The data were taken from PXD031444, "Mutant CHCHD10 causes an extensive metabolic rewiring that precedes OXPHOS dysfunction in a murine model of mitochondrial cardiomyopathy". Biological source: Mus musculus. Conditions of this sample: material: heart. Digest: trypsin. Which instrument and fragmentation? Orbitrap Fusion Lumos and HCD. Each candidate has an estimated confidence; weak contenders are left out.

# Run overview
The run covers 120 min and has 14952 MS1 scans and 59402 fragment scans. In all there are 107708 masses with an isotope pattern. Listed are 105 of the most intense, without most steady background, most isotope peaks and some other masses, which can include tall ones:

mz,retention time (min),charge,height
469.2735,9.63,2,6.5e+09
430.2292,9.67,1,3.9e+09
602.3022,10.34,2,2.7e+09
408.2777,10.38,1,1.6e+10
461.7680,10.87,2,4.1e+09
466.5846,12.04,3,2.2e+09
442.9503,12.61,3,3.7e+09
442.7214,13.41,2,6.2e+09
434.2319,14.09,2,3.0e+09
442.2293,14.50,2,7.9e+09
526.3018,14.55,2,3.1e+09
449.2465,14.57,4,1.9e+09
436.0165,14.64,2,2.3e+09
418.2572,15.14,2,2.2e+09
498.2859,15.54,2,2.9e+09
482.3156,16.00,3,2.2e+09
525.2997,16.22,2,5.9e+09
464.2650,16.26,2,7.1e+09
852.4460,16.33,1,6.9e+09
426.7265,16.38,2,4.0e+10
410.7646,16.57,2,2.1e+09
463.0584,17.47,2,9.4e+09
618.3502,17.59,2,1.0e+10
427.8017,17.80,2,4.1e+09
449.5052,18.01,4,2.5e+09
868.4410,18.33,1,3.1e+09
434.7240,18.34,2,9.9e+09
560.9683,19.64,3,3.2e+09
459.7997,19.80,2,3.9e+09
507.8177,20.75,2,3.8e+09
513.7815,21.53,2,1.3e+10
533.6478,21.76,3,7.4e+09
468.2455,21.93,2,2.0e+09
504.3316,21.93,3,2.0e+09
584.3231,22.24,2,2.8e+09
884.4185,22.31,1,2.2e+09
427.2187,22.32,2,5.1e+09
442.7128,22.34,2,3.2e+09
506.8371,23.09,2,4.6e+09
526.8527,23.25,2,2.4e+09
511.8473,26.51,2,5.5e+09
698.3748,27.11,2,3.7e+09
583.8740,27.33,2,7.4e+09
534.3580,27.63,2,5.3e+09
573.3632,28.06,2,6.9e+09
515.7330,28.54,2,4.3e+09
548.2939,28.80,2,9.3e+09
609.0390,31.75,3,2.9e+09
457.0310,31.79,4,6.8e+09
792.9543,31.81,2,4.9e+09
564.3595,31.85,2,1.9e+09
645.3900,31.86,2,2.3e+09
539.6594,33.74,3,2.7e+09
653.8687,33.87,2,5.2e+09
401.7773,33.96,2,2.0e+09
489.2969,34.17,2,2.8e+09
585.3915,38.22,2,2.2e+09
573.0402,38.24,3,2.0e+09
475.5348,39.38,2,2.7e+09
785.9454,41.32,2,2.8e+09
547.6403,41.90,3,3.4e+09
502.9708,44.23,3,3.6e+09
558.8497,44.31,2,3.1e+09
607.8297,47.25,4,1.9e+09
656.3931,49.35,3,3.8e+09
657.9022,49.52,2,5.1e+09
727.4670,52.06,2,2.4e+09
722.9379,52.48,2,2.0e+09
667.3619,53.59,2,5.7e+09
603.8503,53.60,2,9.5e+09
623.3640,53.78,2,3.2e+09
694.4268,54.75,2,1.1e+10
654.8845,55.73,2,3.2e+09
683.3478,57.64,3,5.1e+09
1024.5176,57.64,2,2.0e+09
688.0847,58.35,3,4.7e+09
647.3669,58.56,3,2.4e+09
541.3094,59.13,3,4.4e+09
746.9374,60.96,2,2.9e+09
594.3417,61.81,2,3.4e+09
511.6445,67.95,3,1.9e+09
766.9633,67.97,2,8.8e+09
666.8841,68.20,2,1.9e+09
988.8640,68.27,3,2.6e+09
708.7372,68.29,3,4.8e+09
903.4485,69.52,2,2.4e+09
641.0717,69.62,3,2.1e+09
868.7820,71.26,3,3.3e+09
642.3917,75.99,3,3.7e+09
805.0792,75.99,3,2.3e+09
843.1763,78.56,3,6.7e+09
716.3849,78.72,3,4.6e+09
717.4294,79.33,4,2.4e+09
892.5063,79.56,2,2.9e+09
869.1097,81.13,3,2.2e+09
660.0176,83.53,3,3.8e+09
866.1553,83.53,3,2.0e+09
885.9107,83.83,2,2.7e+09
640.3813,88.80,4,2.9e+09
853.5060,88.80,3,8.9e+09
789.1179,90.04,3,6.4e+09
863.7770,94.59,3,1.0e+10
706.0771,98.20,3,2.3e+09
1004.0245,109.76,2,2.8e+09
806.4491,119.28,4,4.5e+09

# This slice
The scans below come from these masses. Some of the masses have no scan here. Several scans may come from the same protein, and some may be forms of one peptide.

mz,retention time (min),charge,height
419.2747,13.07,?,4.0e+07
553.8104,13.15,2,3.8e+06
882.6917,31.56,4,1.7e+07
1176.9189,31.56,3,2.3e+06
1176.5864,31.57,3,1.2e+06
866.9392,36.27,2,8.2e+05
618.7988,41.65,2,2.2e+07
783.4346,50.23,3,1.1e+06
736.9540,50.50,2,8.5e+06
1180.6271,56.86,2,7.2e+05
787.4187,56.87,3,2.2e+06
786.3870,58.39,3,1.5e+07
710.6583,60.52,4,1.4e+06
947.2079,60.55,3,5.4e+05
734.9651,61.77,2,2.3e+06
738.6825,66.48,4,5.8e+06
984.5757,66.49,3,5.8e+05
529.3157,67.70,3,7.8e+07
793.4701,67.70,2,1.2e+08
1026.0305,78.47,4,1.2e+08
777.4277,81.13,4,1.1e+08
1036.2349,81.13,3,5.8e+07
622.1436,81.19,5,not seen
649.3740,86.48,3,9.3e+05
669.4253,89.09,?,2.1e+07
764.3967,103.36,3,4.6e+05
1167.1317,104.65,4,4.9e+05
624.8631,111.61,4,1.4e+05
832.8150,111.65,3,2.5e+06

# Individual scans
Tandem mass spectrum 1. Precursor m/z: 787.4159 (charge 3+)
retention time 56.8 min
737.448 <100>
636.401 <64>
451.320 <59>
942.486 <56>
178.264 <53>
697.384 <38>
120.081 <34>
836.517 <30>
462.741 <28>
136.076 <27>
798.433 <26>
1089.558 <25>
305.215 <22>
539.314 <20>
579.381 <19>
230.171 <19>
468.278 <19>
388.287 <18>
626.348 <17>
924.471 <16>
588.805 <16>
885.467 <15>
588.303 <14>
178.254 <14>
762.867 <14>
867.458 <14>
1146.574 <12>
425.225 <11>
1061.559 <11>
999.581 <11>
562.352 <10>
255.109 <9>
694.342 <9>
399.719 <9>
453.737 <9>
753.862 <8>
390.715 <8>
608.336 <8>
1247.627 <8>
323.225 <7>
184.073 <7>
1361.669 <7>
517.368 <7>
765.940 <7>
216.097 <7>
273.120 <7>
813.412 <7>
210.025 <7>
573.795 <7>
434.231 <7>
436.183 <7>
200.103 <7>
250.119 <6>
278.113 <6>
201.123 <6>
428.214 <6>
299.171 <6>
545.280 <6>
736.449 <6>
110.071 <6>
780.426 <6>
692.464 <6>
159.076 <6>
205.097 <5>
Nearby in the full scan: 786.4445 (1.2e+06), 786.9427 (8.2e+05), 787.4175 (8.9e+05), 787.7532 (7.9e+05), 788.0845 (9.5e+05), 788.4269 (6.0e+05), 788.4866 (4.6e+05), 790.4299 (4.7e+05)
Assignment: [TMTpro]-YASATSGFGTNYVTGQK[TMTpro]
Conf.: firm, 99%
From: 3-keto-steroid reductase/17-beta-hydroxysteroid dehydrogenase 7 (Hsd17b7, O88736)
Fragment assignments: {"immonium F": 120.08, "immonium Y": 136.08, "internal AS": 159.08, "internal VT": 201.12, "internal GF": 205.10, "internal TN": 216.10, "internal NY-28": 250.12, "internal GTN-18": 255.11, "internal GTN": 273.12, "internal NY": 278.11, "intact tag": 305.22, "internal GTNY": 436.18, "y1": 451.32, "b1": 468.28, "b2": 539.31, "y2-17": 562.35, "y2": 579.38, "b3-18": 608.34, "b3": 626.35, "y3": 636.40, "b4": 697.38, "y4": 737.45, "b5-18": 780.43, "b5": 798.43, "y5": 836.52, "b6-18": 867.46, "b6": 885.47, "b7-18": 924.47, "b7": 942.49, "y6": 999.58, "a8": 1061.56, "b8": 1089.56, "b9": 1146.57, "b10": 1247.63, "b11": 1361.67}

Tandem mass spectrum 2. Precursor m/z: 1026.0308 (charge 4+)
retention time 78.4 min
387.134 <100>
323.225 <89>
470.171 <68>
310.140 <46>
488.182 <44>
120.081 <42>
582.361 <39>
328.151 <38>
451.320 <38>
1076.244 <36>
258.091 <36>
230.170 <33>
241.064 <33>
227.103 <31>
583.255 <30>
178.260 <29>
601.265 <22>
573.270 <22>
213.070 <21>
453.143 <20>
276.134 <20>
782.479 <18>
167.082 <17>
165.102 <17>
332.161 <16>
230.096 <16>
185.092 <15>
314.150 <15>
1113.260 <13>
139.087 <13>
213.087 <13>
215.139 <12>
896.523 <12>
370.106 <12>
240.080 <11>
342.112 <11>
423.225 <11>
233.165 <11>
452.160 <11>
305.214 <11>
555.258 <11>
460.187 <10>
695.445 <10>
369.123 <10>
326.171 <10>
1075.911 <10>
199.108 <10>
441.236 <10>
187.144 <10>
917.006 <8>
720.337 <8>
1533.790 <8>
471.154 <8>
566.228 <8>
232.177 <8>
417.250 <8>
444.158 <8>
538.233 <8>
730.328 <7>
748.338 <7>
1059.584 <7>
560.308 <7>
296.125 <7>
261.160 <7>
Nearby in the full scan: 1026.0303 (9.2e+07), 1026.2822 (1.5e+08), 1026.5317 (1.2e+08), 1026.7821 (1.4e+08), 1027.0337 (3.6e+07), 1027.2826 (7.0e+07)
Assignment: none found

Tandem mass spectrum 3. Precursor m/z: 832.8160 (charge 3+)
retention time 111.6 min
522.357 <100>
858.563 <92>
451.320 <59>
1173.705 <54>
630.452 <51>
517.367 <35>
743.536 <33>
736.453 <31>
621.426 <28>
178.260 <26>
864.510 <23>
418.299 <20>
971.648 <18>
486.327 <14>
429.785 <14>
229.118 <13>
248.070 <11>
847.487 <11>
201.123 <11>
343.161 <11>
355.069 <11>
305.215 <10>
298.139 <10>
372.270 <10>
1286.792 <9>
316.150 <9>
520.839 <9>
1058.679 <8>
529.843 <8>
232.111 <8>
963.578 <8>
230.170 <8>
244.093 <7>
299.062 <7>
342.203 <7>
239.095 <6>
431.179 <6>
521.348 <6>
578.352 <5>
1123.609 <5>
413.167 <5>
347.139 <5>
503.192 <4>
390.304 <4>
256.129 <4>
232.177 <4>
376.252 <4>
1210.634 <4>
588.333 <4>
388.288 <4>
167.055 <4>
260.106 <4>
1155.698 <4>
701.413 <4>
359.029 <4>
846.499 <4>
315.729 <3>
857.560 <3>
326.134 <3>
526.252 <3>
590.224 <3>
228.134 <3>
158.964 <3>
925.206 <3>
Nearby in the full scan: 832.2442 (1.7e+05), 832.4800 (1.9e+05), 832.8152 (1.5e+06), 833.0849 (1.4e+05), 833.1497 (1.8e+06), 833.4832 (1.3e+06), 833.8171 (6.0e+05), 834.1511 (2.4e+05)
Assignment: [TMTpro]-LVLLDLSDISC[Carbamidomethyl]VQDVAK[TMTpro]
Conf.: firm, 99%
From: Dehydrogenase/reductase SDR family member 7C (Dhrs7c, Q8CHS7)
Fragment assignments: {"internal LS": 201.12, "internal VQ": 228.13, "internal LD": 229.12, "internal C[Carbamidomethyl]V-28": 232.11, "internal QD": 244.09, "internal SC[Carbamidomethyl]": 248.07, "internal C[Carbamidomethyl]V": 260.11, "internal DLS-18": 298.14, "intact tag": 305.22, "internal DLS": 316.15, "internal LLD": 342.20, "internal VQD": 343.16, "internal SC[Carbamidomethyl]V": 347.14, "a1": 390.30, "b1": 418.30, "internal DLSD": 431.18, "y1": 451.32, "internal C[Carbamidomethyl]VQD": 503.19, "b2": 517.37, "y2": 522.36, "y3": 621.43, "b3": 630.45, "y4": 736.45, "b4": 743.54, "y5-18": 846.50, "y5-17": 847.49, "b5": 858.56, "y5": 864.51, "y6": 963.58, "b6": 971.65, "b7": 1058.68, "y7": 1123.61, "b8-18": 1155.70, "b8": 1173.71, "y8": 1210.63, "b9": 1286.79}

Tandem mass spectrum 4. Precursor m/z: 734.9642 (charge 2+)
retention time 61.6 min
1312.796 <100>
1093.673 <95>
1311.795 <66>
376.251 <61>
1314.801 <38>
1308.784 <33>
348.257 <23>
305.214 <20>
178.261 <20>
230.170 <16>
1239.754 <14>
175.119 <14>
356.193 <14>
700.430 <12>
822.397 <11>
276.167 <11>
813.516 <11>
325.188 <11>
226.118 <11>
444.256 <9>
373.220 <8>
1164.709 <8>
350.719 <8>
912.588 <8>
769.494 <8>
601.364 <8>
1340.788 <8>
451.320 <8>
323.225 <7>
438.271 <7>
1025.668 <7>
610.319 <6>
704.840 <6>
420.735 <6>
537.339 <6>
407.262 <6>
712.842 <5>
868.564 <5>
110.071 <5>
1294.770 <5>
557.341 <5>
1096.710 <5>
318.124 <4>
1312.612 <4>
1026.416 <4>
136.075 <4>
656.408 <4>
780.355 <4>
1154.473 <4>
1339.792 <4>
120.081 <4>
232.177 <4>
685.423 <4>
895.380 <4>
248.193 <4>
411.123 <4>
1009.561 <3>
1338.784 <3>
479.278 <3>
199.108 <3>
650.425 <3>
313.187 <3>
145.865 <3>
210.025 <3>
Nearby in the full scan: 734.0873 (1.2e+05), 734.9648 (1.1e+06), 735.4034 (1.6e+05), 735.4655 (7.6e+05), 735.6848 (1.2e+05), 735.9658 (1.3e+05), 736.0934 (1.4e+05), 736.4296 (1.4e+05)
Assignment: [TMTpro]-APQVLVLAPTR
Conf.: firm, 99%
From: Nucleolar RNA helicase 2 (Ddx21, Q9JIK5)
Fragment assignments: {"y1": 175.12, "y2": 276.17, "intact tag": 305.21, "internal PQV": 325.19, "a1": 348.26, "y3-17": 356.19, "y3": 373.22, "b1": 376.25, "internal PQVL": 438.27, "y4": 444.26, "internal PQVLV": 537.34, "y5": 557.34, "b3": 601.36, "internal PQVLVL": 650.43, "y6": 656.41, "b4": 700.43, "y7": 769.49, "b5": 813.52, "y8": 868.56, "b6": 912.59, "b7": 1025.67, "y10": 1093.67, "b8": 1096.71}

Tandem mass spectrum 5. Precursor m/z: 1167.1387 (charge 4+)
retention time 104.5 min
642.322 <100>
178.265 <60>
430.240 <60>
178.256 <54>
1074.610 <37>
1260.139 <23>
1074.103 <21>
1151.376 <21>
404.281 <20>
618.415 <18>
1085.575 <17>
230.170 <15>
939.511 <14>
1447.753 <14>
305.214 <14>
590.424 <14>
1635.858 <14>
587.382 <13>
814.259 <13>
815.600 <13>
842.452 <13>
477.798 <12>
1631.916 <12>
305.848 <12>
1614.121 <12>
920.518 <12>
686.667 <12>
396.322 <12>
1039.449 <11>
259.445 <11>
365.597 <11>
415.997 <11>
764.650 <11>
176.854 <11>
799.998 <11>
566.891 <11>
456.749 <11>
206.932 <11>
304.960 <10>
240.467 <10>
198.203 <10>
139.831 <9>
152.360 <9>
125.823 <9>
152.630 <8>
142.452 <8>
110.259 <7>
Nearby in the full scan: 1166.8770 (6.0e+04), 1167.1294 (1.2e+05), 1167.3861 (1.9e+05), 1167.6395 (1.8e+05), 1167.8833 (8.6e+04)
Assignment: [TMTpro]-VLTPTQVM[Oxidation]N[Deamidated]RPSSISWDGLDPGK[TMTpro]LYTLVLTDPDAPSR
Conf.: speculative, 20%
Also possible: [TMTpro]-VLTPTQVM[Oxidation]NRPSSISWDGLDPGK[TMTpro]LYTLVLTDPDAPSR selected as M+1 (speculative, 20%); [TMTpro]-VLTPTQVMNRPSSISW[Oxidation]DGLDPGK[TMTpro]LYTLVLTDPDAPSR selected as M+1 (speculative, 5%); something unlisted (tentative, 55%)
From: Phosphatidylethanolamine-binding protein 1 (Pebp1, P70296), if the peptide is right
Fragment assignments (first sequence): {"intact tag": 305.21, "b1": 404.28, "y4": 430.24, "internal PGK[TMTpro]": 587.38, "a3": 590.42, "b3": 618.42, "y6": 642.32, "y17^2": 1074.10, "y17^2 13C": 1074.61, "b20^2": 1260.14, "y13": 1447.75}

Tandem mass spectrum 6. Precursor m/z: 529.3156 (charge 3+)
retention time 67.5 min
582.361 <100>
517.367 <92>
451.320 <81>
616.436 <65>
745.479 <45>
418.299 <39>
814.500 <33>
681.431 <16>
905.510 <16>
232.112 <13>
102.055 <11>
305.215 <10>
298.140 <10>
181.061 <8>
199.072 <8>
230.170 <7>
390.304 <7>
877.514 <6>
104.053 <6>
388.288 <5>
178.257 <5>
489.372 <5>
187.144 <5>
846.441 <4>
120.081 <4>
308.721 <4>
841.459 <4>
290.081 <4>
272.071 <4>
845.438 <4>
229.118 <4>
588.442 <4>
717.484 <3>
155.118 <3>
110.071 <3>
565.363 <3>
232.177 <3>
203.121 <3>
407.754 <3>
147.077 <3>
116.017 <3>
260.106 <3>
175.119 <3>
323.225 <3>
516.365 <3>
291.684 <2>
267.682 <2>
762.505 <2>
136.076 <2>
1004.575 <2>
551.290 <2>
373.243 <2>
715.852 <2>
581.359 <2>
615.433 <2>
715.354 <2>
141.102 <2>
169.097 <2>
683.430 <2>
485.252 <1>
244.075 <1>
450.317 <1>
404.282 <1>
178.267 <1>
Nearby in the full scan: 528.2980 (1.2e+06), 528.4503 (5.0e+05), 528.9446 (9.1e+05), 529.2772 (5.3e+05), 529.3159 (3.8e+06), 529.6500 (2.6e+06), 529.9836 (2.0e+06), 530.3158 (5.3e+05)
Assignment: [TMTpro]-LVVEC[Carbamidomethyl]VMK[TMTpro]
Conf.: firm, 99%
From: Fatty acid-binding protein, adipocyte (Fabp4, P04117)
Fragment assignments: {"immonium E": 102.06, "immonium M": 104.05, "internal VE": 229.12, "internal C[Carbamidomethyl]V-28": 232.11, "internal C[Carbamidomethyl]V": 260.11, "internal EC[Carbamidomethyl]-18": 272.07, "internal EC[Carbamidomethyl]": 290.08, "y2^2": 291.68, "intact tag": 305.22, "a1": 390.30, "b1": 418.30, "y1": 451.32, "a2": 489.37, "b2": 517.37, "y2": 582.36, "a3": 588.44, "b3": 616.44, "y3": 681.43, "a4": 717.48, "b4": 745.48, "y4": 841.46, "a5": 877.51, "b5": 905.51, "b6": 1004.58}

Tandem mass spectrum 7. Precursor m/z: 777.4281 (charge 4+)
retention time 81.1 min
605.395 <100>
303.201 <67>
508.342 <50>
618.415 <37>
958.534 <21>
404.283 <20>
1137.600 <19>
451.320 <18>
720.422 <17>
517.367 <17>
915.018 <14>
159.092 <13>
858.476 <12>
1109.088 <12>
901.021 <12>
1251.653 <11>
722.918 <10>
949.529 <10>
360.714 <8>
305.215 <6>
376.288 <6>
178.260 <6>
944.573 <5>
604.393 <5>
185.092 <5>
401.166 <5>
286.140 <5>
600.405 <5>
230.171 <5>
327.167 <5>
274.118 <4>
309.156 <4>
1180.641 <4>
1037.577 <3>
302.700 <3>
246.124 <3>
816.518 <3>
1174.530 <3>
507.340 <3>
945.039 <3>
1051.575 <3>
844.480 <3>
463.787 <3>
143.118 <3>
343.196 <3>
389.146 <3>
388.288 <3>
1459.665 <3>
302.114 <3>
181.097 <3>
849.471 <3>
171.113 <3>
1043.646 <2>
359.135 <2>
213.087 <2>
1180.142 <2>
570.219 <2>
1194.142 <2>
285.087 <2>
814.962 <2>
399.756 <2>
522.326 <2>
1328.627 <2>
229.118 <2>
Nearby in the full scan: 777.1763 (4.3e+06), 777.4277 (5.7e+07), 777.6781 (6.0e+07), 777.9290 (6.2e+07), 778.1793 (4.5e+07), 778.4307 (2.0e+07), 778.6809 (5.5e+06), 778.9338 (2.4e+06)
Assignment: [TMTpro]-VLTPTQVMNRPSSISWDGLDPGK[TMTpro]
Conf.: firm, 99%
From: Phosphatidylethanolamine-binding protein 1 (Pebp1, P70296)
Fragment assignments: {"internal GL-28": 143.12, "immonium W": 159.09, "internal GL": 171.11, "internal PS": 185.09, "internal DP": 213.09, "internal LD": 229.12, "internal SW-28": 246.12, "internal SW": 274.12, "internal DGL": 286.14, "internal WD": 302.11, "y3^2": 303.20, "intact tag": 305.22, "internal PTQ-18": 309.16, "internal PTQ": 327.17, "internal WDG": 359.14, "y4^2": 360.71, "a1": 376.29, "internal SWD": 389.15, "internal DGLD": 401.17, "b1": 404.28, "y1": 451.32, "y2": 508.34, "b2": 517.37, "b3-18": 600.41, "y3": 605.40, "b3": 618.42, "y4": 720.42, "b10^2": 722.92, "b12^2": 814.96, "b5": 816.52, "b13-18^2": 849.47, "b13^2": 858.48, "b14^2": 915.02, "b6": 944.57, "b15-18^2": 949.53, "b15^2": 958.53, "b7": 1043.65, "b16^2": 1051.58, "b17^2": 1109.09, "b18^2": 1137.60, "b19^2": 1194.14, "b20^2": 1251.65}

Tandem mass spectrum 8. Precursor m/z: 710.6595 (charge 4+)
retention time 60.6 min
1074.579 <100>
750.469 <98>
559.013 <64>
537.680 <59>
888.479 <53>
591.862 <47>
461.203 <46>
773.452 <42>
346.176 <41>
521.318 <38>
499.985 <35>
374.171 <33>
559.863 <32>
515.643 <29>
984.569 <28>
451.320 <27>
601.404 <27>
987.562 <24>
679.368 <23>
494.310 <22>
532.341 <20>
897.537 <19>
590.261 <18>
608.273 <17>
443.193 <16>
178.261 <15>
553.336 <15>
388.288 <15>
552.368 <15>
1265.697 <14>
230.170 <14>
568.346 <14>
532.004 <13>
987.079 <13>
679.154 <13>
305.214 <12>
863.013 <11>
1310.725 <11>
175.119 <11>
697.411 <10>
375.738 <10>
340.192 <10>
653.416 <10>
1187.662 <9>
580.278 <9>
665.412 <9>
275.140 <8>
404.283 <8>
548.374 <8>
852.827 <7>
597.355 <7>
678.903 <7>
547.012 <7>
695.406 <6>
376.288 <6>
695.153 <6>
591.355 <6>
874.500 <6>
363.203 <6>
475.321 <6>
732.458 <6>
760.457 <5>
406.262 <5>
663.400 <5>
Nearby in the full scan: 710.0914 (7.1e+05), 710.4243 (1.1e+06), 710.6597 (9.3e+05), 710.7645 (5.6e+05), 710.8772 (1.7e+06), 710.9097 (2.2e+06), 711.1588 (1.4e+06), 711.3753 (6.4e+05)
Assignment: [TMTpro]-VAGM[Oxidation]AK[TMTpro]PNM[Oxidation]IISVNGDLVTIR
Conf.: good, 90%
From: Fatty acid-binding protein, adipocyte (Fabp4, P04117)
Fragment assignments: {"y1": 175.12, "intact tag": 305.21, "a1": 376.29, "b1": 404.28, "b2": 475.32, "b3": 532.34, "b6^2": 591.86, "y5": 601.40, "b8^2": 697.41, "y7": 773.45}

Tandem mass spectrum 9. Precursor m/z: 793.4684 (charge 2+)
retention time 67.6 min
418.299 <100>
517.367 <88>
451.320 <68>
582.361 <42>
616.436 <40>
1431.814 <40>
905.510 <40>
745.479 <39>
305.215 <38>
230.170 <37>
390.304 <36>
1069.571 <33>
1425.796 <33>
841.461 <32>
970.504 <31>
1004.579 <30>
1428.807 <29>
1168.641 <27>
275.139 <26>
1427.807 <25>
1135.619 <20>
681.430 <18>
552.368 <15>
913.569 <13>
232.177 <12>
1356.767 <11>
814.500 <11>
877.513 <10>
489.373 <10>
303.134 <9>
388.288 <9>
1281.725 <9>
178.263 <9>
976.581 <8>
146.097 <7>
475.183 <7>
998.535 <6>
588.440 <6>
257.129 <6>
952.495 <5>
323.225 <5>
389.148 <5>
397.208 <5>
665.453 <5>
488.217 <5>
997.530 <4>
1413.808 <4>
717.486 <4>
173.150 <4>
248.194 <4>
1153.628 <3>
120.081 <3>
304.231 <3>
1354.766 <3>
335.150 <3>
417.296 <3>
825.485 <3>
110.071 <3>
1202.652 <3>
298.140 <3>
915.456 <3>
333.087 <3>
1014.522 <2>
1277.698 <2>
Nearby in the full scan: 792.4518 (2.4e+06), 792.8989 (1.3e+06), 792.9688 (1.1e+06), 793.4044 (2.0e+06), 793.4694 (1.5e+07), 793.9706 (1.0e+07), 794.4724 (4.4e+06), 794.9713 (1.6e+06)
Same neutral mass as scan 6, in a different charge state and at about the same time. Recurring here: scan 6's b3, b4, b5, b6, y1, y2, y3 and y4.
Assignment: [TMTpro]-LVVEC[Carbamidomethyl]VMK[TMTpro]
Conf.: firm, 99%
From: Fatty acid-binding protein, adipocyte (Fabp4, P04117)
Fragment assignments: {"intact tag": 305.22, "internal VEC[Carbamidomethyl]": 389.15, "a1": 390.30, "b1": 418.30, "y1": 451.32, "internal VVEC[Carbamidomethyl]": 488.22, "a2": 489.37, "b2": 517.37, "y2": 582.36, "a3": 588.44, "b3": 616.44, "y3": 681.43, "a4": 717.49, "b4": 745.48, "y4": 841.46, "a5": 877.51, "b5": 905.51, "y5-18": 952.50, "y5": 970.50, "a6": 976.58, "b6": 1004.58, "y6": 1069.57, "b7": 1135.62, "y7": 1168.64}

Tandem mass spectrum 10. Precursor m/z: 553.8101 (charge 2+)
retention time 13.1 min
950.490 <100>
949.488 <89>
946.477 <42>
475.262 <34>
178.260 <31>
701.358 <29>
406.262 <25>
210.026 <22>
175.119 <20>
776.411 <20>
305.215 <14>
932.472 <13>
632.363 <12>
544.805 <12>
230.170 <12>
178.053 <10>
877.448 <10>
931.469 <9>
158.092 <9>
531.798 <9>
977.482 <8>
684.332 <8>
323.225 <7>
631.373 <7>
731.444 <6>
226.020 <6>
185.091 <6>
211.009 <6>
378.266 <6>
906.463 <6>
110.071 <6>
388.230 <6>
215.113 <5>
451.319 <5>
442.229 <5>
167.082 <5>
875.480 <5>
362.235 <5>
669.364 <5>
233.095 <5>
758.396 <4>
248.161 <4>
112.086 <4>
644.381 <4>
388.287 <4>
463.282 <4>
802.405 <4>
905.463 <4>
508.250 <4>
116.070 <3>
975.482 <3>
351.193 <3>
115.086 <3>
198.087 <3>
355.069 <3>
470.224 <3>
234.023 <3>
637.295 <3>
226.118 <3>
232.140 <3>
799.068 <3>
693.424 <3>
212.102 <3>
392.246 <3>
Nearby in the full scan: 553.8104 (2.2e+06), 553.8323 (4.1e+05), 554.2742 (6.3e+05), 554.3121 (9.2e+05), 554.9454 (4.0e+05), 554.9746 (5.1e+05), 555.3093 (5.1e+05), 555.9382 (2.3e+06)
Assignment: [TMTpro]-TPESGVGR
Conf.: firm, 99%
From: Epidermal growth factor receptor kinase substrate 8 (Eps8, Q08509)
Fragment assignments: {"immonium R-17": 112.09, "y1-17": 158.09, "y1": 175.12, "y2-17": 215.11, "y2": 232.14, "intact tag": 305.22, "a1": 378.27, "y4": 388.23, "b1": 406.26, "internal PESGV": 470.22, "y5": 475.26, "parent-18^2": 544.81, "b3": 632.36, "y7-17": 684.33, "y7": 701.36, "b5-18": 758.40, "b5": 776.41, "b6": 875.48}

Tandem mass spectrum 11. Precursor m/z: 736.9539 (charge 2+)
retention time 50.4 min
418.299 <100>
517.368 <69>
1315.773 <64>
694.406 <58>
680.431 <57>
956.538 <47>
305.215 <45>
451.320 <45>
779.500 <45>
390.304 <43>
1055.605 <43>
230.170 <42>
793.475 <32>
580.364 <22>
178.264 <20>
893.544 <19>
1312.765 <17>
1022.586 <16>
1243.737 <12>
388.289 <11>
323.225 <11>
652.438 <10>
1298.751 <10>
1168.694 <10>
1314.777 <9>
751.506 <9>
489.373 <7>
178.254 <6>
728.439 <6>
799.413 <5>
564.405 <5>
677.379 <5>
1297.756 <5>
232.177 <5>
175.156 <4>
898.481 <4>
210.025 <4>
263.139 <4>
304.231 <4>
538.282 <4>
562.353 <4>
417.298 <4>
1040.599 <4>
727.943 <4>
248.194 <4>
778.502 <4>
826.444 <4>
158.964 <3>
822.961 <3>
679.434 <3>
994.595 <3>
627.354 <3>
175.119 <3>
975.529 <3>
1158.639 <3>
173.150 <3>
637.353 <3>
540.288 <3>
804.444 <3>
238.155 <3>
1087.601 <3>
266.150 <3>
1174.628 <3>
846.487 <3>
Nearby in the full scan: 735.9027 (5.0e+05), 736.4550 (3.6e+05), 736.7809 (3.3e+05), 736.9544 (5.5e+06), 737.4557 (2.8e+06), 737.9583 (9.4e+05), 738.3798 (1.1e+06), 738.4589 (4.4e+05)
Assignment: [TMTpro]-IVYVNEK[TMTpro]
Conf.: firm, 99%
From: Carboxypeptidase E (Cpe, Q00493)
Fragment assignments: {"internal VY": 263.14, "intact tag": 305.22, "a1": 390.30, "b1": 418.30, "y1": 451.32, "a2": 489.37, "b2": 517.37, "y2-18": 562.35, "y2": 580.36, "a3": 652.44, "y3-17": 677.38, "b3": 680.43, "y3": 694.41, "parent-18^2": 727.94, "parent-17^2": 728.44, "a4": 751.51, "b4": 779.50, "y4": 793.48, "b5": 893.54, "y5": 956.54, "a6": 994.60, "b6": 1022.59, "y6": 1055.61}

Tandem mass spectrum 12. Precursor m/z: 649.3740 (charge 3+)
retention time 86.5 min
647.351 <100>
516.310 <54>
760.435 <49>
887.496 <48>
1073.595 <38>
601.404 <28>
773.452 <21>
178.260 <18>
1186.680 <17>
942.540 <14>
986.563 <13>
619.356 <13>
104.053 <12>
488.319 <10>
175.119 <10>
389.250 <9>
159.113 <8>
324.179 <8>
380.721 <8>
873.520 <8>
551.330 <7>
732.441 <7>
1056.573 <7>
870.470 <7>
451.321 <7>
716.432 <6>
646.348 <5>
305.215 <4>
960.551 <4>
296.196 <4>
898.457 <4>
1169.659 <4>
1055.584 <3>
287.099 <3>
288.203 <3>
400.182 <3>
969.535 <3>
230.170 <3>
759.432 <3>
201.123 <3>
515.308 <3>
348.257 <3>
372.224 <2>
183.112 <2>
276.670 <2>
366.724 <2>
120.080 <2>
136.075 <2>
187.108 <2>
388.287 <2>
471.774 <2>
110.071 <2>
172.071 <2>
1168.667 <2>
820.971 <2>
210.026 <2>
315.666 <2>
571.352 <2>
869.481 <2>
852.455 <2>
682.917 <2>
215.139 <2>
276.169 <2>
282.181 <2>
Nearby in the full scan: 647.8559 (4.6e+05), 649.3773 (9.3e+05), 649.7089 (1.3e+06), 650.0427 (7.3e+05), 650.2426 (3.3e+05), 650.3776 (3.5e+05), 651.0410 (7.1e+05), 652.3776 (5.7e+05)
Against scan 8, this peptide measures about 893.51 Da lighter. The peaks in common include scan 8's y1, y5 and y7.
Assignment: [TMTpro]-PNMIISVNGDLVTIR
Conf.: firm, 99%
From: Fatty acid-binding protein, adipocyte (Fabp4, P04117)
Fragment assignments: {"immonium M": 104.05, "internal SV-28": 159.11, "internal NG": 172.07, "y1": 175.12, "internal IS-18": 183.11, "internal SV": 187.11, "internal IS": 201.12, "internal TI": 215.14, "internal NGD": 287.10, "y2": 288.20, "intact tag": 305.22, "y3-17": 372.22, "y3": 389.25, "internal NGDL": 400.18, "y4": 488.32, "b2": 516.31, "y5": 601.40, "a3": 619.36, "b3": 647.35, "y6": 716.43, "a4": 732.44, "b4": 760.44, "y7": 773.45, "y8-18": 869.48, "y8-17": 870.47, "b5": 873.52, "y8": 887.50, "b6-18": 942.54, "b6": 960.55, "y9-17": 969.54, "y9": 986.56, "y10-18": 1055.58, "y10-17": 1056.57, "y10": 1073.60, "y11-18": 1168.67, "y11-17": 1169.66, "y11": 1186.68}

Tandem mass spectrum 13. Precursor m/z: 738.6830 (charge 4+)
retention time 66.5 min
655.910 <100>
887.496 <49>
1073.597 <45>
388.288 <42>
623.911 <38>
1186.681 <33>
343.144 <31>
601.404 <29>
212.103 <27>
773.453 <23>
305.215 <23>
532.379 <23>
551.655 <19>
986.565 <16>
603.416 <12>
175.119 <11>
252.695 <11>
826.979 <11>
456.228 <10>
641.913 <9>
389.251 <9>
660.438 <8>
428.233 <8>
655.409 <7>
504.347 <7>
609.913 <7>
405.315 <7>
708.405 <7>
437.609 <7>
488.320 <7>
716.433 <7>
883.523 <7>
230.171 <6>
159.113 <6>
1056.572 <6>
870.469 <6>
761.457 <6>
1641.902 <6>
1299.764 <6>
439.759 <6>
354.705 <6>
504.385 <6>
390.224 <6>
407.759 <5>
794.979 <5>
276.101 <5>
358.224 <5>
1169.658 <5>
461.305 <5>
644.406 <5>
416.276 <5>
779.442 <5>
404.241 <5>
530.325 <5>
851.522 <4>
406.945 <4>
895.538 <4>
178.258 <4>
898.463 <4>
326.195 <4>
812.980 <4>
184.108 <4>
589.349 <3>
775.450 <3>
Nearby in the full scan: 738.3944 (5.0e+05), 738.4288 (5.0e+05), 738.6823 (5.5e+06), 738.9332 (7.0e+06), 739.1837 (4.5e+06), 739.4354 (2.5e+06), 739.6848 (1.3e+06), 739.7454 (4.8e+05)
Against scan 8, this peptide measures about 112.09 Da heavier. The peaks in common include that scan's y1, y5 and y7.
Assignment: K[TMTpro]VAGM[Oxidation]AK[TMTpro]PNMIISVNGDLVTIR
Conf.: fair, 80%
Also possible: [TMTpro]-KVAGM[Oxidation]AK[TMTpro]PNMIISVNGDLVTIR (speculative, 20%)
Too few site-determining ions to place the modification firmly.
From: Fatty acid-binding protein, adipocyte (Fabp4, P04117)
Fragment assignments (first sequence): {"y1": 175.12, "internal PN-28": 184.11, "internal PN": 212.10, "internal AGM[Oxidation]": 276.10, "intact tag": 305.22, "internal PNM": 343.14, "y3": 389.25, "b5^2": 404.24, "a1": 405.32, "b7^3": 437.61, "b6^2": 439.76, "internal PNMI": 456.23, "y4": 488.32, "internal AK[TMTpro]": 504.35, "a2": 504.39, "b2": 532.38, "b10^3": 551.66, "b11^3": 589.35, "y5": 601.40, "b3": 603.42, "internal K[TMTpro]PN": 644.41, "b7^2": 655.91, "b4": 660.44, "internal GM[Oxidation]AK[TMTpro]": 708.41, "y6": 716.43, "b9^2": 761.46, "y7": 773.45, "internal K[TMTpro]PNM": 775.45, "b10^2": 826.98, "y8-17": 870.47, "b11^2": 883.52, "y8": 887.50, "y9": 986.57, "y10-17": 1056.57, "y10": 1073.60, "y11-17": 1169.66, "y11": 1186.68, "y12": 1299.76, "y15": 1641.90}

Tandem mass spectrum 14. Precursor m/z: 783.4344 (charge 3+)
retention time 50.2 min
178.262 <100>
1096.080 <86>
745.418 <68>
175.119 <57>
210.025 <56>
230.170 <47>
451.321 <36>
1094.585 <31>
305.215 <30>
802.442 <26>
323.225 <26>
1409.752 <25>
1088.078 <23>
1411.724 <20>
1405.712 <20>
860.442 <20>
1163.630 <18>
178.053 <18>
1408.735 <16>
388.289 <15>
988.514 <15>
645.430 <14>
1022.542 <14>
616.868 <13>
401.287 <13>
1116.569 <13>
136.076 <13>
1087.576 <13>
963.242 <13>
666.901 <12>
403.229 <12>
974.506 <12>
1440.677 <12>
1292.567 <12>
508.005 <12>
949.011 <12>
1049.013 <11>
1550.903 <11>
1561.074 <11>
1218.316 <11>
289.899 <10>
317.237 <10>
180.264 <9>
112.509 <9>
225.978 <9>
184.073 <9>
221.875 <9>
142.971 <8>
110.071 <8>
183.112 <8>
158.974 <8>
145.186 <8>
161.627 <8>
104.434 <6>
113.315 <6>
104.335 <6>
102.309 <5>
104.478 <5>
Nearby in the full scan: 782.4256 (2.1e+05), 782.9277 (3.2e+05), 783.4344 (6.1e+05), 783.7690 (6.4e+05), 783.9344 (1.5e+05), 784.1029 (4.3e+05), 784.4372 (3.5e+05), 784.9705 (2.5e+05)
Assignment: [TMTpro]-FK[TMTpro]GYQQQDSQELLR
Conf.: firm, 99%
From: Ubiquitin carboxyl-terminal hydrolase 16 (Usp16, Q99LG0)
Fragment assignments: {"immonium Y": 136.08, "y1": 175.12, "intact tag": 305.22, "y3": 401.29, "b5^2": 616.87, "y6": 745.42, "b8^2": 802.44, "y7": 860.44, "y13^2": 949.01, "b11^2": 974.51, "y8": 988.51, "b12-17^2": 1022.54, "b13^2": 1087.58, "b13^2 13C": 1088.08, "y9": 1116.57}

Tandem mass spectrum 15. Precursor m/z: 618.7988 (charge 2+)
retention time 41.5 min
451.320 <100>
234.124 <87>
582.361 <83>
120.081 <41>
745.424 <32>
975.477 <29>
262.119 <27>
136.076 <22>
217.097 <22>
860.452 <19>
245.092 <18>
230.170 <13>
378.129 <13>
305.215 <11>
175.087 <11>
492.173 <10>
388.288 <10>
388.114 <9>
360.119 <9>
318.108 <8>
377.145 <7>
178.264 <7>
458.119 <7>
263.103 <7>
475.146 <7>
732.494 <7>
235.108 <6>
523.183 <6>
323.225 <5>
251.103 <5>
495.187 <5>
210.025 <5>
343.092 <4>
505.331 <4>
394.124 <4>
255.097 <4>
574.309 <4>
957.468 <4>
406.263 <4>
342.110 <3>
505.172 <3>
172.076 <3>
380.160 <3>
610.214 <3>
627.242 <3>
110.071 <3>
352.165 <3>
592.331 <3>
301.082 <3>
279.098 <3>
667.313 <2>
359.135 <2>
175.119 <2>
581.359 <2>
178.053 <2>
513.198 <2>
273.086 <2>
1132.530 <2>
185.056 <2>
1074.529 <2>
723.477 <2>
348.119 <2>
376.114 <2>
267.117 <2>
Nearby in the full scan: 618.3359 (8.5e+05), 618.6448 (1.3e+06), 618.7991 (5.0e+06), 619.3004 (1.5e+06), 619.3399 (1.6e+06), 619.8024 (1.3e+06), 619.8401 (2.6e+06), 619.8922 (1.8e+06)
Assignment: NFDDYMK[TMTpro]
Conf.: firm, 98%
From: Fatty acid-binding protein, adipocyte (Fabp4, P04117) (or a close relative)
Fragment assignments: {"immonium F": 120.08, "immonium Y": 136.08, "a2": 234.12, "internal FD-28": 235.11, "b2-17": 245.09, "internal DY-28": 251.10, "b2": 262.12, "internal FD": 263.10, "internal DY": 279.10, "intact tag": 305.22, "b3-18": 359.14, "b3-17": 360.12, "b3": 377.15, "internal FDD": 378.13, "internal DDY": 394.12, "y1": 451.32, "b4-17": 475.15, "b4": 492.17, "y2": 582.36, "y3": 745.42, "y4": 860.45, "y5-18": 957.47, "y5": 975.48}

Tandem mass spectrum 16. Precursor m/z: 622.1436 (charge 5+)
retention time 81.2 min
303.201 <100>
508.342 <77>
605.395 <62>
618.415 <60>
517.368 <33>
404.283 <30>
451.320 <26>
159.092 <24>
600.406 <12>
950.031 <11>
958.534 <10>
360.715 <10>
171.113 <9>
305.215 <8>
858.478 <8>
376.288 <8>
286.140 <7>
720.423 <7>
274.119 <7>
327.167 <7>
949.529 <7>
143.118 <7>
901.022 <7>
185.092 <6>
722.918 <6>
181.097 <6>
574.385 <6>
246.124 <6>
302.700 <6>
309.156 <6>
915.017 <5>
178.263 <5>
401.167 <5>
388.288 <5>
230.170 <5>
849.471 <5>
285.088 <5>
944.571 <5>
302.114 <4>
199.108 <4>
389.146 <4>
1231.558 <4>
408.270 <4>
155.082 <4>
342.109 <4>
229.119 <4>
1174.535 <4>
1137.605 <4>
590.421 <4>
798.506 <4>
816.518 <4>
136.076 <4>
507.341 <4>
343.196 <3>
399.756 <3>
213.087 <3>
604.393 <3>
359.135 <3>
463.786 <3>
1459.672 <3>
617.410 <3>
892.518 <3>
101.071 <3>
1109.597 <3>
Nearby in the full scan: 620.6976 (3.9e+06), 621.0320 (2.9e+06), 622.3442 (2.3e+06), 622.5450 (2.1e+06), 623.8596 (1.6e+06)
The same neutral mass as scan 7, in a different charge state and at about the same time. Shared peaks include scan 7's b15^2, b18^2, y1, y2, y3, y3^2, y4 and y4^2.
Assignment: [TMTpro]-VLTPTQVMNRPSSISWDGLDPGK[TMTpro]
Conf.: firm, 99%
From: Phosphatidylethanolamine-binding protein 1 (Pebp1, P70296)
Fragment assignments: {"immonium Q": 101.07, "internal GL-28": 143.12, "internal PG": 155.08, "immonium W": 159.09, "internal GL": 171.11, "internal TP-18": 181.10, "internal PS": 185.09, "internal TP": 199.11, "internal DP": 213.09, "internal LD": 229.12, "internal SW-28": 246.12, "internal SW": 274.12, "internal DGL": 286.14, "internal WD": 302.11, "y3^2": 303.20, "intact tag": 305.22, "internal PTQ-18": 309.16, "internal PTQ": 327.17, "internal WDG": 359.14, "y4^2": 360.72, "a1": 376.29, "internal SWD": 389.15, "internal DGLD": 401.17, "b1": 404.28, "y1": 451.32, "y2": 508.34, "b2": 517.37, "a3": 590.42, "b3-18": 600.41, "y3": 605.40, "b3": 618.42, "y4": 720.42, "b10^2": 722.92, "b5-18": 798.51, "b5": 816.52, "b13-18^2": 849.47, "b13^2": 858.48, "b14^2": 915.02, "b6": 944.57, "b15-18^2": 949.53, "b15-18^2 13C": 950.03, "b15^2": 958.53, "b18^2": 1137.61}

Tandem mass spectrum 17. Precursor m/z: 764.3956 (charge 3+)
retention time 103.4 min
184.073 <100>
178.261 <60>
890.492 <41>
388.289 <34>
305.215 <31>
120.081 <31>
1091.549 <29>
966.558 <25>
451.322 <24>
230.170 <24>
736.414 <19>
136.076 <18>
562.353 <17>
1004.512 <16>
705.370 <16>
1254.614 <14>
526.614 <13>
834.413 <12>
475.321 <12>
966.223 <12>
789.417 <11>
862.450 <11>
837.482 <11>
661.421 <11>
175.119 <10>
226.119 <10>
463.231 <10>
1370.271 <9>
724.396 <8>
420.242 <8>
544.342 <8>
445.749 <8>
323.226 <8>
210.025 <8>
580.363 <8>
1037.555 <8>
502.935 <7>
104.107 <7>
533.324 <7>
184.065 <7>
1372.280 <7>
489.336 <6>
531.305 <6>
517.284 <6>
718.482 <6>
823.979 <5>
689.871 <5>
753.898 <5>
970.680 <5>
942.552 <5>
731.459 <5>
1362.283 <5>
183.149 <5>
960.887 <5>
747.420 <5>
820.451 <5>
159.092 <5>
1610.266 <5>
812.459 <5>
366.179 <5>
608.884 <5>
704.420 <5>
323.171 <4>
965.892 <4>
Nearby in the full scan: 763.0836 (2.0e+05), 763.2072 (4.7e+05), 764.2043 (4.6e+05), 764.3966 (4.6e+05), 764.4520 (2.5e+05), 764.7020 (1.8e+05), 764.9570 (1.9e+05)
Assignment: [TMTpro]-GLSVNDFYSGLESSGWLR
Conf.: firm, 99%
From: Phosphatidylinositol-3,5-bisphosphate 3-phosphatase MTMR6 (Mtmr6, Q8VE11)
Fragment assignments: {"immonium F": 120.08, "immonium Y": 136.08, "immonium W": 159.09, "y1": 175.12, "intact tag": 305.22, "b2": 475.32, "y4": 531.31, "b3-18": 544.34, "b3": 562.35, "b4": 661.42, "y6": 705.37, "y7": 834.41, "b6": 890.49, "y9": 1004.51, "b7": 1037.56, "y10": 1091.55, "y11": 1254.61}

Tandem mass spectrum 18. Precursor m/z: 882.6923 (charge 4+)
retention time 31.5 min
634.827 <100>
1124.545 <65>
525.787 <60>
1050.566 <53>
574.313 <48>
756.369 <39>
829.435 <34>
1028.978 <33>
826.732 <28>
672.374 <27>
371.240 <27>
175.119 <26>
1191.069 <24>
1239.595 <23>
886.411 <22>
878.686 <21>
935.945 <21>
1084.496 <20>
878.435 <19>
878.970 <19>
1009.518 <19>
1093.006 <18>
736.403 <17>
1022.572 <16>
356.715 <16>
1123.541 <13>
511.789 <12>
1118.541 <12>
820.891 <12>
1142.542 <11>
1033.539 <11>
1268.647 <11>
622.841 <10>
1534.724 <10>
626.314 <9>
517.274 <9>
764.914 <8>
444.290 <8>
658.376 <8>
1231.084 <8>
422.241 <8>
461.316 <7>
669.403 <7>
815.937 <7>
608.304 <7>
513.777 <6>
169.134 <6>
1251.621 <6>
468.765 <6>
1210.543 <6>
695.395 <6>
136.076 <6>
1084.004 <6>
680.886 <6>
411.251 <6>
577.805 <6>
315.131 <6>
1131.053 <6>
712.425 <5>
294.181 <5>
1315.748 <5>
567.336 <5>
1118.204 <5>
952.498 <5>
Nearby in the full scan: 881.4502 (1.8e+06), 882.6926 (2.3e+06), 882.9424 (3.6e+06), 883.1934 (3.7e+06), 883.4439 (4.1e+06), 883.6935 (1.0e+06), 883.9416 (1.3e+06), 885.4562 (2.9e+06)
Assignment: [TMTpro]-RPQYSNPPVQGEVMEGADNQGAGEQGRPVR
Conf.: firm, 99%
From: Y-box-binding protein 1 (Ybx1, P62960)
Fragment assignments: {"immonium Y": 136.08, "y1": 175.12, "internal PPV": 294.18, "internal QGE": 315.13, "y6^2": 356.72, "y3": 371.24, "internal PPVQ": 422.24, "b1": 461.32, "b5^2": 468.77, "y10^2": 513.78, "b6-17^2": 517.27, "b6^2": 525.79, "y5-17": 567.34, "b7^2": 574.31, "y11^2": 577.81, "internal PPVQGE": 608.30, "b8^2": 622.84, "y12-17^2": 626.31, "y12^2": 634.83, "b3-17": 669.40, "b9^2": 672.37, "y6-17": 695.40, "y6": 712.43, "b10^2": 736.40, "y15^2": 756.37, "b11^2": 764.91, "y16^2": 820.89, "y24^3": 826.73, "b12^2": 829.44, "parent-17^4": 878.44, "parent-17^4 13C": 878.69, "b13^2": 878.97, "y17^2": 886.41, "y18^2": 935.95, "y9-17": 952.50, "y10-17": 1009.52, "a6": 1022.57, "y20^2": 1028.98, "b6-17": 1033.54, "b6": 1050.57, "y21-18^2": 1084.00, "y21-17^2": 1084.50, "y21^2": 1093.01, "b29^3": 1118.54, "y22^2": 1142.54, "y23^2": 1191.07, "y24-17^2": 1231.08, "y24^2": 1239.60, "y12": 1268.65}

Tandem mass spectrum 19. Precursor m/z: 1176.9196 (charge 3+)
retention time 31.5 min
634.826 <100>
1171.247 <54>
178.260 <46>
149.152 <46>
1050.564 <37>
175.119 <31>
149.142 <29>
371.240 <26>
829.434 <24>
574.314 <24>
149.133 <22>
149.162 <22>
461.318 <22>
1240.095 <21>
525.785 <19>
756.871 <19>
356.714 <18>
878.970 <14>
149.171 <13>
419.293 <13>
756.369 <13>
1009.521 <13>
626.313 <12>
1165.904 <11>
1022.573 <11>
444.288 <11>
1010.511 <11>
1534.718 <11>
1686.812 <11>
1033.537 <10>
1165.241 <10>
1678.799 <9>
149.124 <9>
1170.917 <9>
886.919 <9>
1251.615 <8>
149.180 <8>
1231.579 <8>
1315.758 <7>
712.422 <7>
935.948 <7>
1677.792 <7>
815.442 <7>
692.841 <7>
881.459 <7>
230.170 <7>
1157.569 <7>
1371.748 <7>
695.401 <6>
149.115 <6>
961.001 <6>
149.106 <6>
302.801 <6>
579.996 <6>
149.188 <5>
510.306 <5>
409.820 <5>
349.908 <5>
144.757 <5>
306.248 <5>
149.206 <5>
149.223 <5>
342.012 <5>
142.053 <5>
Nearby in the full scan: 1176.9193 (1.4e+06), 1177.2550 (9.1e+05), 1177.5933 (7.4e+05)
Assignment: [TMTpro]-RPQYSNPPVQGEVMEGADNQGAGEQGRPVR selected as M+1
Conf.: good, 90%
From: Y-box-binding protein 1 (Ybx1, P62960)
Fragment assignments: {"y1": 175.12, "y6^2": 356.71, "y3": 371.24, "b1": 461.32, "b6^2": 525.79, "b7^2": 574.31, "y12-17^2": 626.31, "y12^2": 634.83, "y6-17": 695.40, "y6": 712.42, "y15^2": 756.37, "y15^2 13C": 756.87, "b12^2": 829.43, "b13^2": 878.97, "y8-17": 881.46, "y18^2": 935.95, "y10-17": 1009.52, "a6": 1022.57, "b6-17": 1033.54, "b6": 1050.56, "parent-17^3": 1170.92, "parent-17^3 13C": 1171.25, "b20^2": 1251.62}

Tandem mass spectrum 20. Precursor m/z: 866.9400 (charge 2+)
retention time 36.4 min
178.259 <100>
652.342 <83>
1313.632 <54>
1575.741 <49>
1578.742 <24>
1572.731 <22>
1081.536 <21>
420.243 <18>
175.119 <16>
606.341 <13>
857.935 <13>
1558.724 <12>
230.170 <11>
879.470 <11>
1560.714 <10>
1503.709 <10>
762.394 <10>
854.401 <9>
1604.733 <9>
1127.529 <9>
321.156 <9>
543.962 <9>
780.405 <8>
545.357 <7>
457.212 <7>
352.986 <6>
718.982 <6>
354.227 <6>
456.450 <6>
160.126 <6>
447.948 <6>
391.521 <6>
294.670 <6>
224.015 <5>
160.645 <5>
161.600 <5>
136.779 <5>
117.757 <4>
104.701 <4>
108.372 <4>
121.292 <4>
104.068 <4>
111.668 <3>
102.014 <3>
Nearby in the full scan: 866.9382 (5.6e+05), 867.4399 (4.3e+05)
Assignment: [TMTpro]-DSVSSVSDVSQYR
Conf.: firm, 99%
From: Epidermal growth factor receptor kinase substrate 8 (Eps8, Q08509)
Fragment assignments: {"y1": 175.12, "y2-17": 321.16, "b1": 420.24, "b3": 606.34, "y5": 652.34, "b5-18": 762.39, "b5": 780.41, "y7": 854.40, "parent-18^2": 857.94, "b6": 879.47, "b8": 1081.54, "y10": 1127.53, "y12": 1313.63}

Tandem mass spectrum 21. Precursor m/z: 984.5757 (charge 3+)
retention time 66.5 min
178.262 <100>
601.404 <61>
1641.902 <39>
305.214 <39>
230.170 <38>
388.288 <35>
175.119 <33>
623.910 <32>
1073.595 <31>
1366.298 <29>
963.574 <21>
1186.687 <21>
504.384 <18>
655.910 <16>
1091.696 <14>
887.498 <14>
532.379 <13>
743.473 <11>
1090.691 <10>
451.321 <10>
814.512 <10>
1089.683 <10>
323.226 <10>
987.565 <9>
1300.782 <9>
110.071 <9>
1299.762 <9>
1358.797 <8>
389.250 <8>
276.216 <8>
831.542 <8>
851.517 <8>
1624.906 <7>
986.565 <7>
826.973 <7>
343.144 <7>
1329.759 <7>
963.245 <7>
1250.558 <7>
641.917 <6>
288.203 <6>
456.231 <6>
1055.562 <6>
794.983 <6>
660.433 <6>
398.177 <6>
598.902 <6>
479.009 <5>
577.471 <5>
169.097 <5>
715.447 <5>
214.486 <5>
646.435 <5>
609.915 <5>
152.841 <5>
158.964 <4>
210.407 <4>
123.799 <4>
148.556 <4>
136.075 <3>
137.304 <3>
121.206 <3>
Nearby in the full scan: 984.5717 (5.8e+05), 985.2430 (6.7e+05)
Compared with scan 12, this peptide measures about 1005.61 Da heavier. Recurring here: that scan's y1, y2, y3, y5, y8, y9, y10 and y11.
Assignment: [TMTpro]-KVAGM[Oxidation]AK[TMTpro]PNMIISVNGDLVTIR
Conf.: firm, 99%
From: Fatty acid-binding protein, adipocyte (Fabp4, P04117)
Fragment assignments: {"y1": 175.12, "y2": 288.20, "intact tag": 305.21, "internal PNM": 343.14, "y3": 389.25, "internal PNMI": 456.23, "a2": 504.38, "b2": 532.38, "y5": 601.40, "b7^2": 655.91, "b4": 660.43, "internal AK[TMTpro]PN": 715.45, "b5-64": 743.47, "b6-64": 814.51, "b10^2": 826.97, "y8": 887.50, "parent-64^3": 963.25, "parent-64^3 13C": 963.57, "y9": 986.57, "y10": 1073.60, "y11": 1186.69, "y12": 1299.76, "y15": 1641.90}

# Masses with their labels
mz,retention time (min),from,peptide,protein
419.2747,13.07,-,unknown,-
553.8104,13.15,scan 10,[TMTpro]-TPESGVGR,Eps8
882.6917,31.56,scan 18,[TMTpro]-RPQYSNPPVQGEVMEGADNQGAGEQGRPVR,Ybx1
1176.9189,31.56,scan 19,[TMTpro]-RPQYSNPPVQGEVMEGADNQGAGEQGRPVR selected as M+1,Ybx1
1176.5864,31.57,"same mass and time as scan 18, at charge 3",[TMTpro]-RPQYSNPPVQGEVMEGADNQGAGEQGRPVR,Ybx1
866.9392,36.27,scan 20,[TMTpro]-DSVSSVSDVSQYR,Eps8
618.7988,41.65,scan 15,NFDDYMK[TMTpro],Fabp4 (or a close relative)
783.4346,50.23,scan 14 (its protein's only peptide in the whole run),[TMTpro]-FK[TMTpro]GYQQQDSQELLR,Usp16 (rests on one peptide)
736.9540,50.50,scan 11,[TMTpro]-IVYVNEK[TMTpro],Cpe
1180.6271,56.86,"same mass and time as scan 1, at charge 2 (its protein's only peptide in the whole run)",[TMTpro]-YASATSGFGTNYVTGQK[TMTpro],Hsd17b7 (rests on one peptide)
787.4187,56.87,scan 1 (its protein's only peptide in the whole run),[TMTpro]-YASATSGFGTNYVTGQK[TMTpro],Hsd17b7 (rests on one peptide)
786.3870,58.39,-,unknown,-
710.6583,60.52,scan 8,[TMTpro]-VAGM[Oxidation]AK[TMTpro]PNM[Oxidation]IISVNGDLVTIR,Fabp4
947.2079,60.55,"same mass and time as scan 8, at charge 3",[TMTpro]-VAGM[Oxidation]AK[TMTpro]PNM[Oxidation]IISVNGDLVTIR,Fabp4
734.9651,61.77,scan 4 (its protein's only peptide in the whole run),[TMTpro]-APQVLVLAPTR,Ddx21 (rests on one peptide)
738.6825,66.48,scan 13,K[TMTpro]VAGM[Oxidation]AK[TMTpro]PNMIISVNGDLVTIR (site uncertain),Fabp4
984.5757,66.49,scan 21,[TMTpro]-KVAGM[Oxidation]AK[TMTpro]PNMIISVNGDLVTIR,Fabp4
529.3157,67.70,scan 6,[TMTpro]-LVVEC[Carbamidomethyl]VMK[TMTpro],Fabp4
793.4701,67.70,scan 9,[TMTpro]-LVVEC[Carbamidomethyl]VMK[TMTpro],Fabp4
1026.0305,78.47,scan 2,unknown,-
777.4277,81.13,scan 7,[TMTpro]-VLTPTQVMNRPSSISWDGLDPGK[TMTpro],Pebp1
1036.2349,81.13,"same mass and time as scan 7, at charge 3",[TMTpro]-VLTPTQVMNRPSSISWDGLDPGK[TMTpro],Pebp1
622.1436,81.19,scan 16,[TMTpro]-VLTPTQVMNRPSSISWDGLDPGK[TMTpro],Pebp1
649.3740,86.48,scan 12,[TMTpro]-PNMIISVNGDLVTIR,Fabp4
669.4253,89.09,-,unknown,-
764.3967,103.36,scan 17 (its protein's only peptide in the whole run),[TMTpro]-GLSVNDFYSGLESSGWLR,Mtmr6 (rests on one peptide)
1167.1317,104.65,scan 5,[TMTpro]-VLTPTQVM[Oxidation]N[Deamidated]RPSSISWDGLDPGK[TMTpro]LYTLVLTDPDAPSR (only a guess),"Pebp1, if the peptide is right"
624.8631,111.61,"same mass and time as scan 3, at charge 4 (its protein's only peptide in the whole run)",[TMTpro]-LVLLDLSDISC[Carbamidomethyl]VQDVAK[TMTpro],Dhrs7c (rests on one peptide)
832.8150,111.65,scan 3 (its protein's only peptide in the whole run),[TMTpro]-LVLLDLSDISC[Carbamidomethyl]VQDVAK[TMTpro],Dhrs7c (rests on one peptide)

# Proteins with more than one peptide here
- Scans 6, 8, 9, 12, 13, 15 and 21: 5 peptides of Fatty acid-binding protein, adipocyte (Fabp4, P04117). These scans cover residues 16-22, 32-53 and 114-121 of its 132 residues. 1 of the peptides could also come from a close relative.
- Scans 10 and 20: 2 peptides of Epidermal growth factor receptor kinase substrate 8 (Eps8, Q08509). These scans cover residues 54-66 and 589-596 of its 821 residues.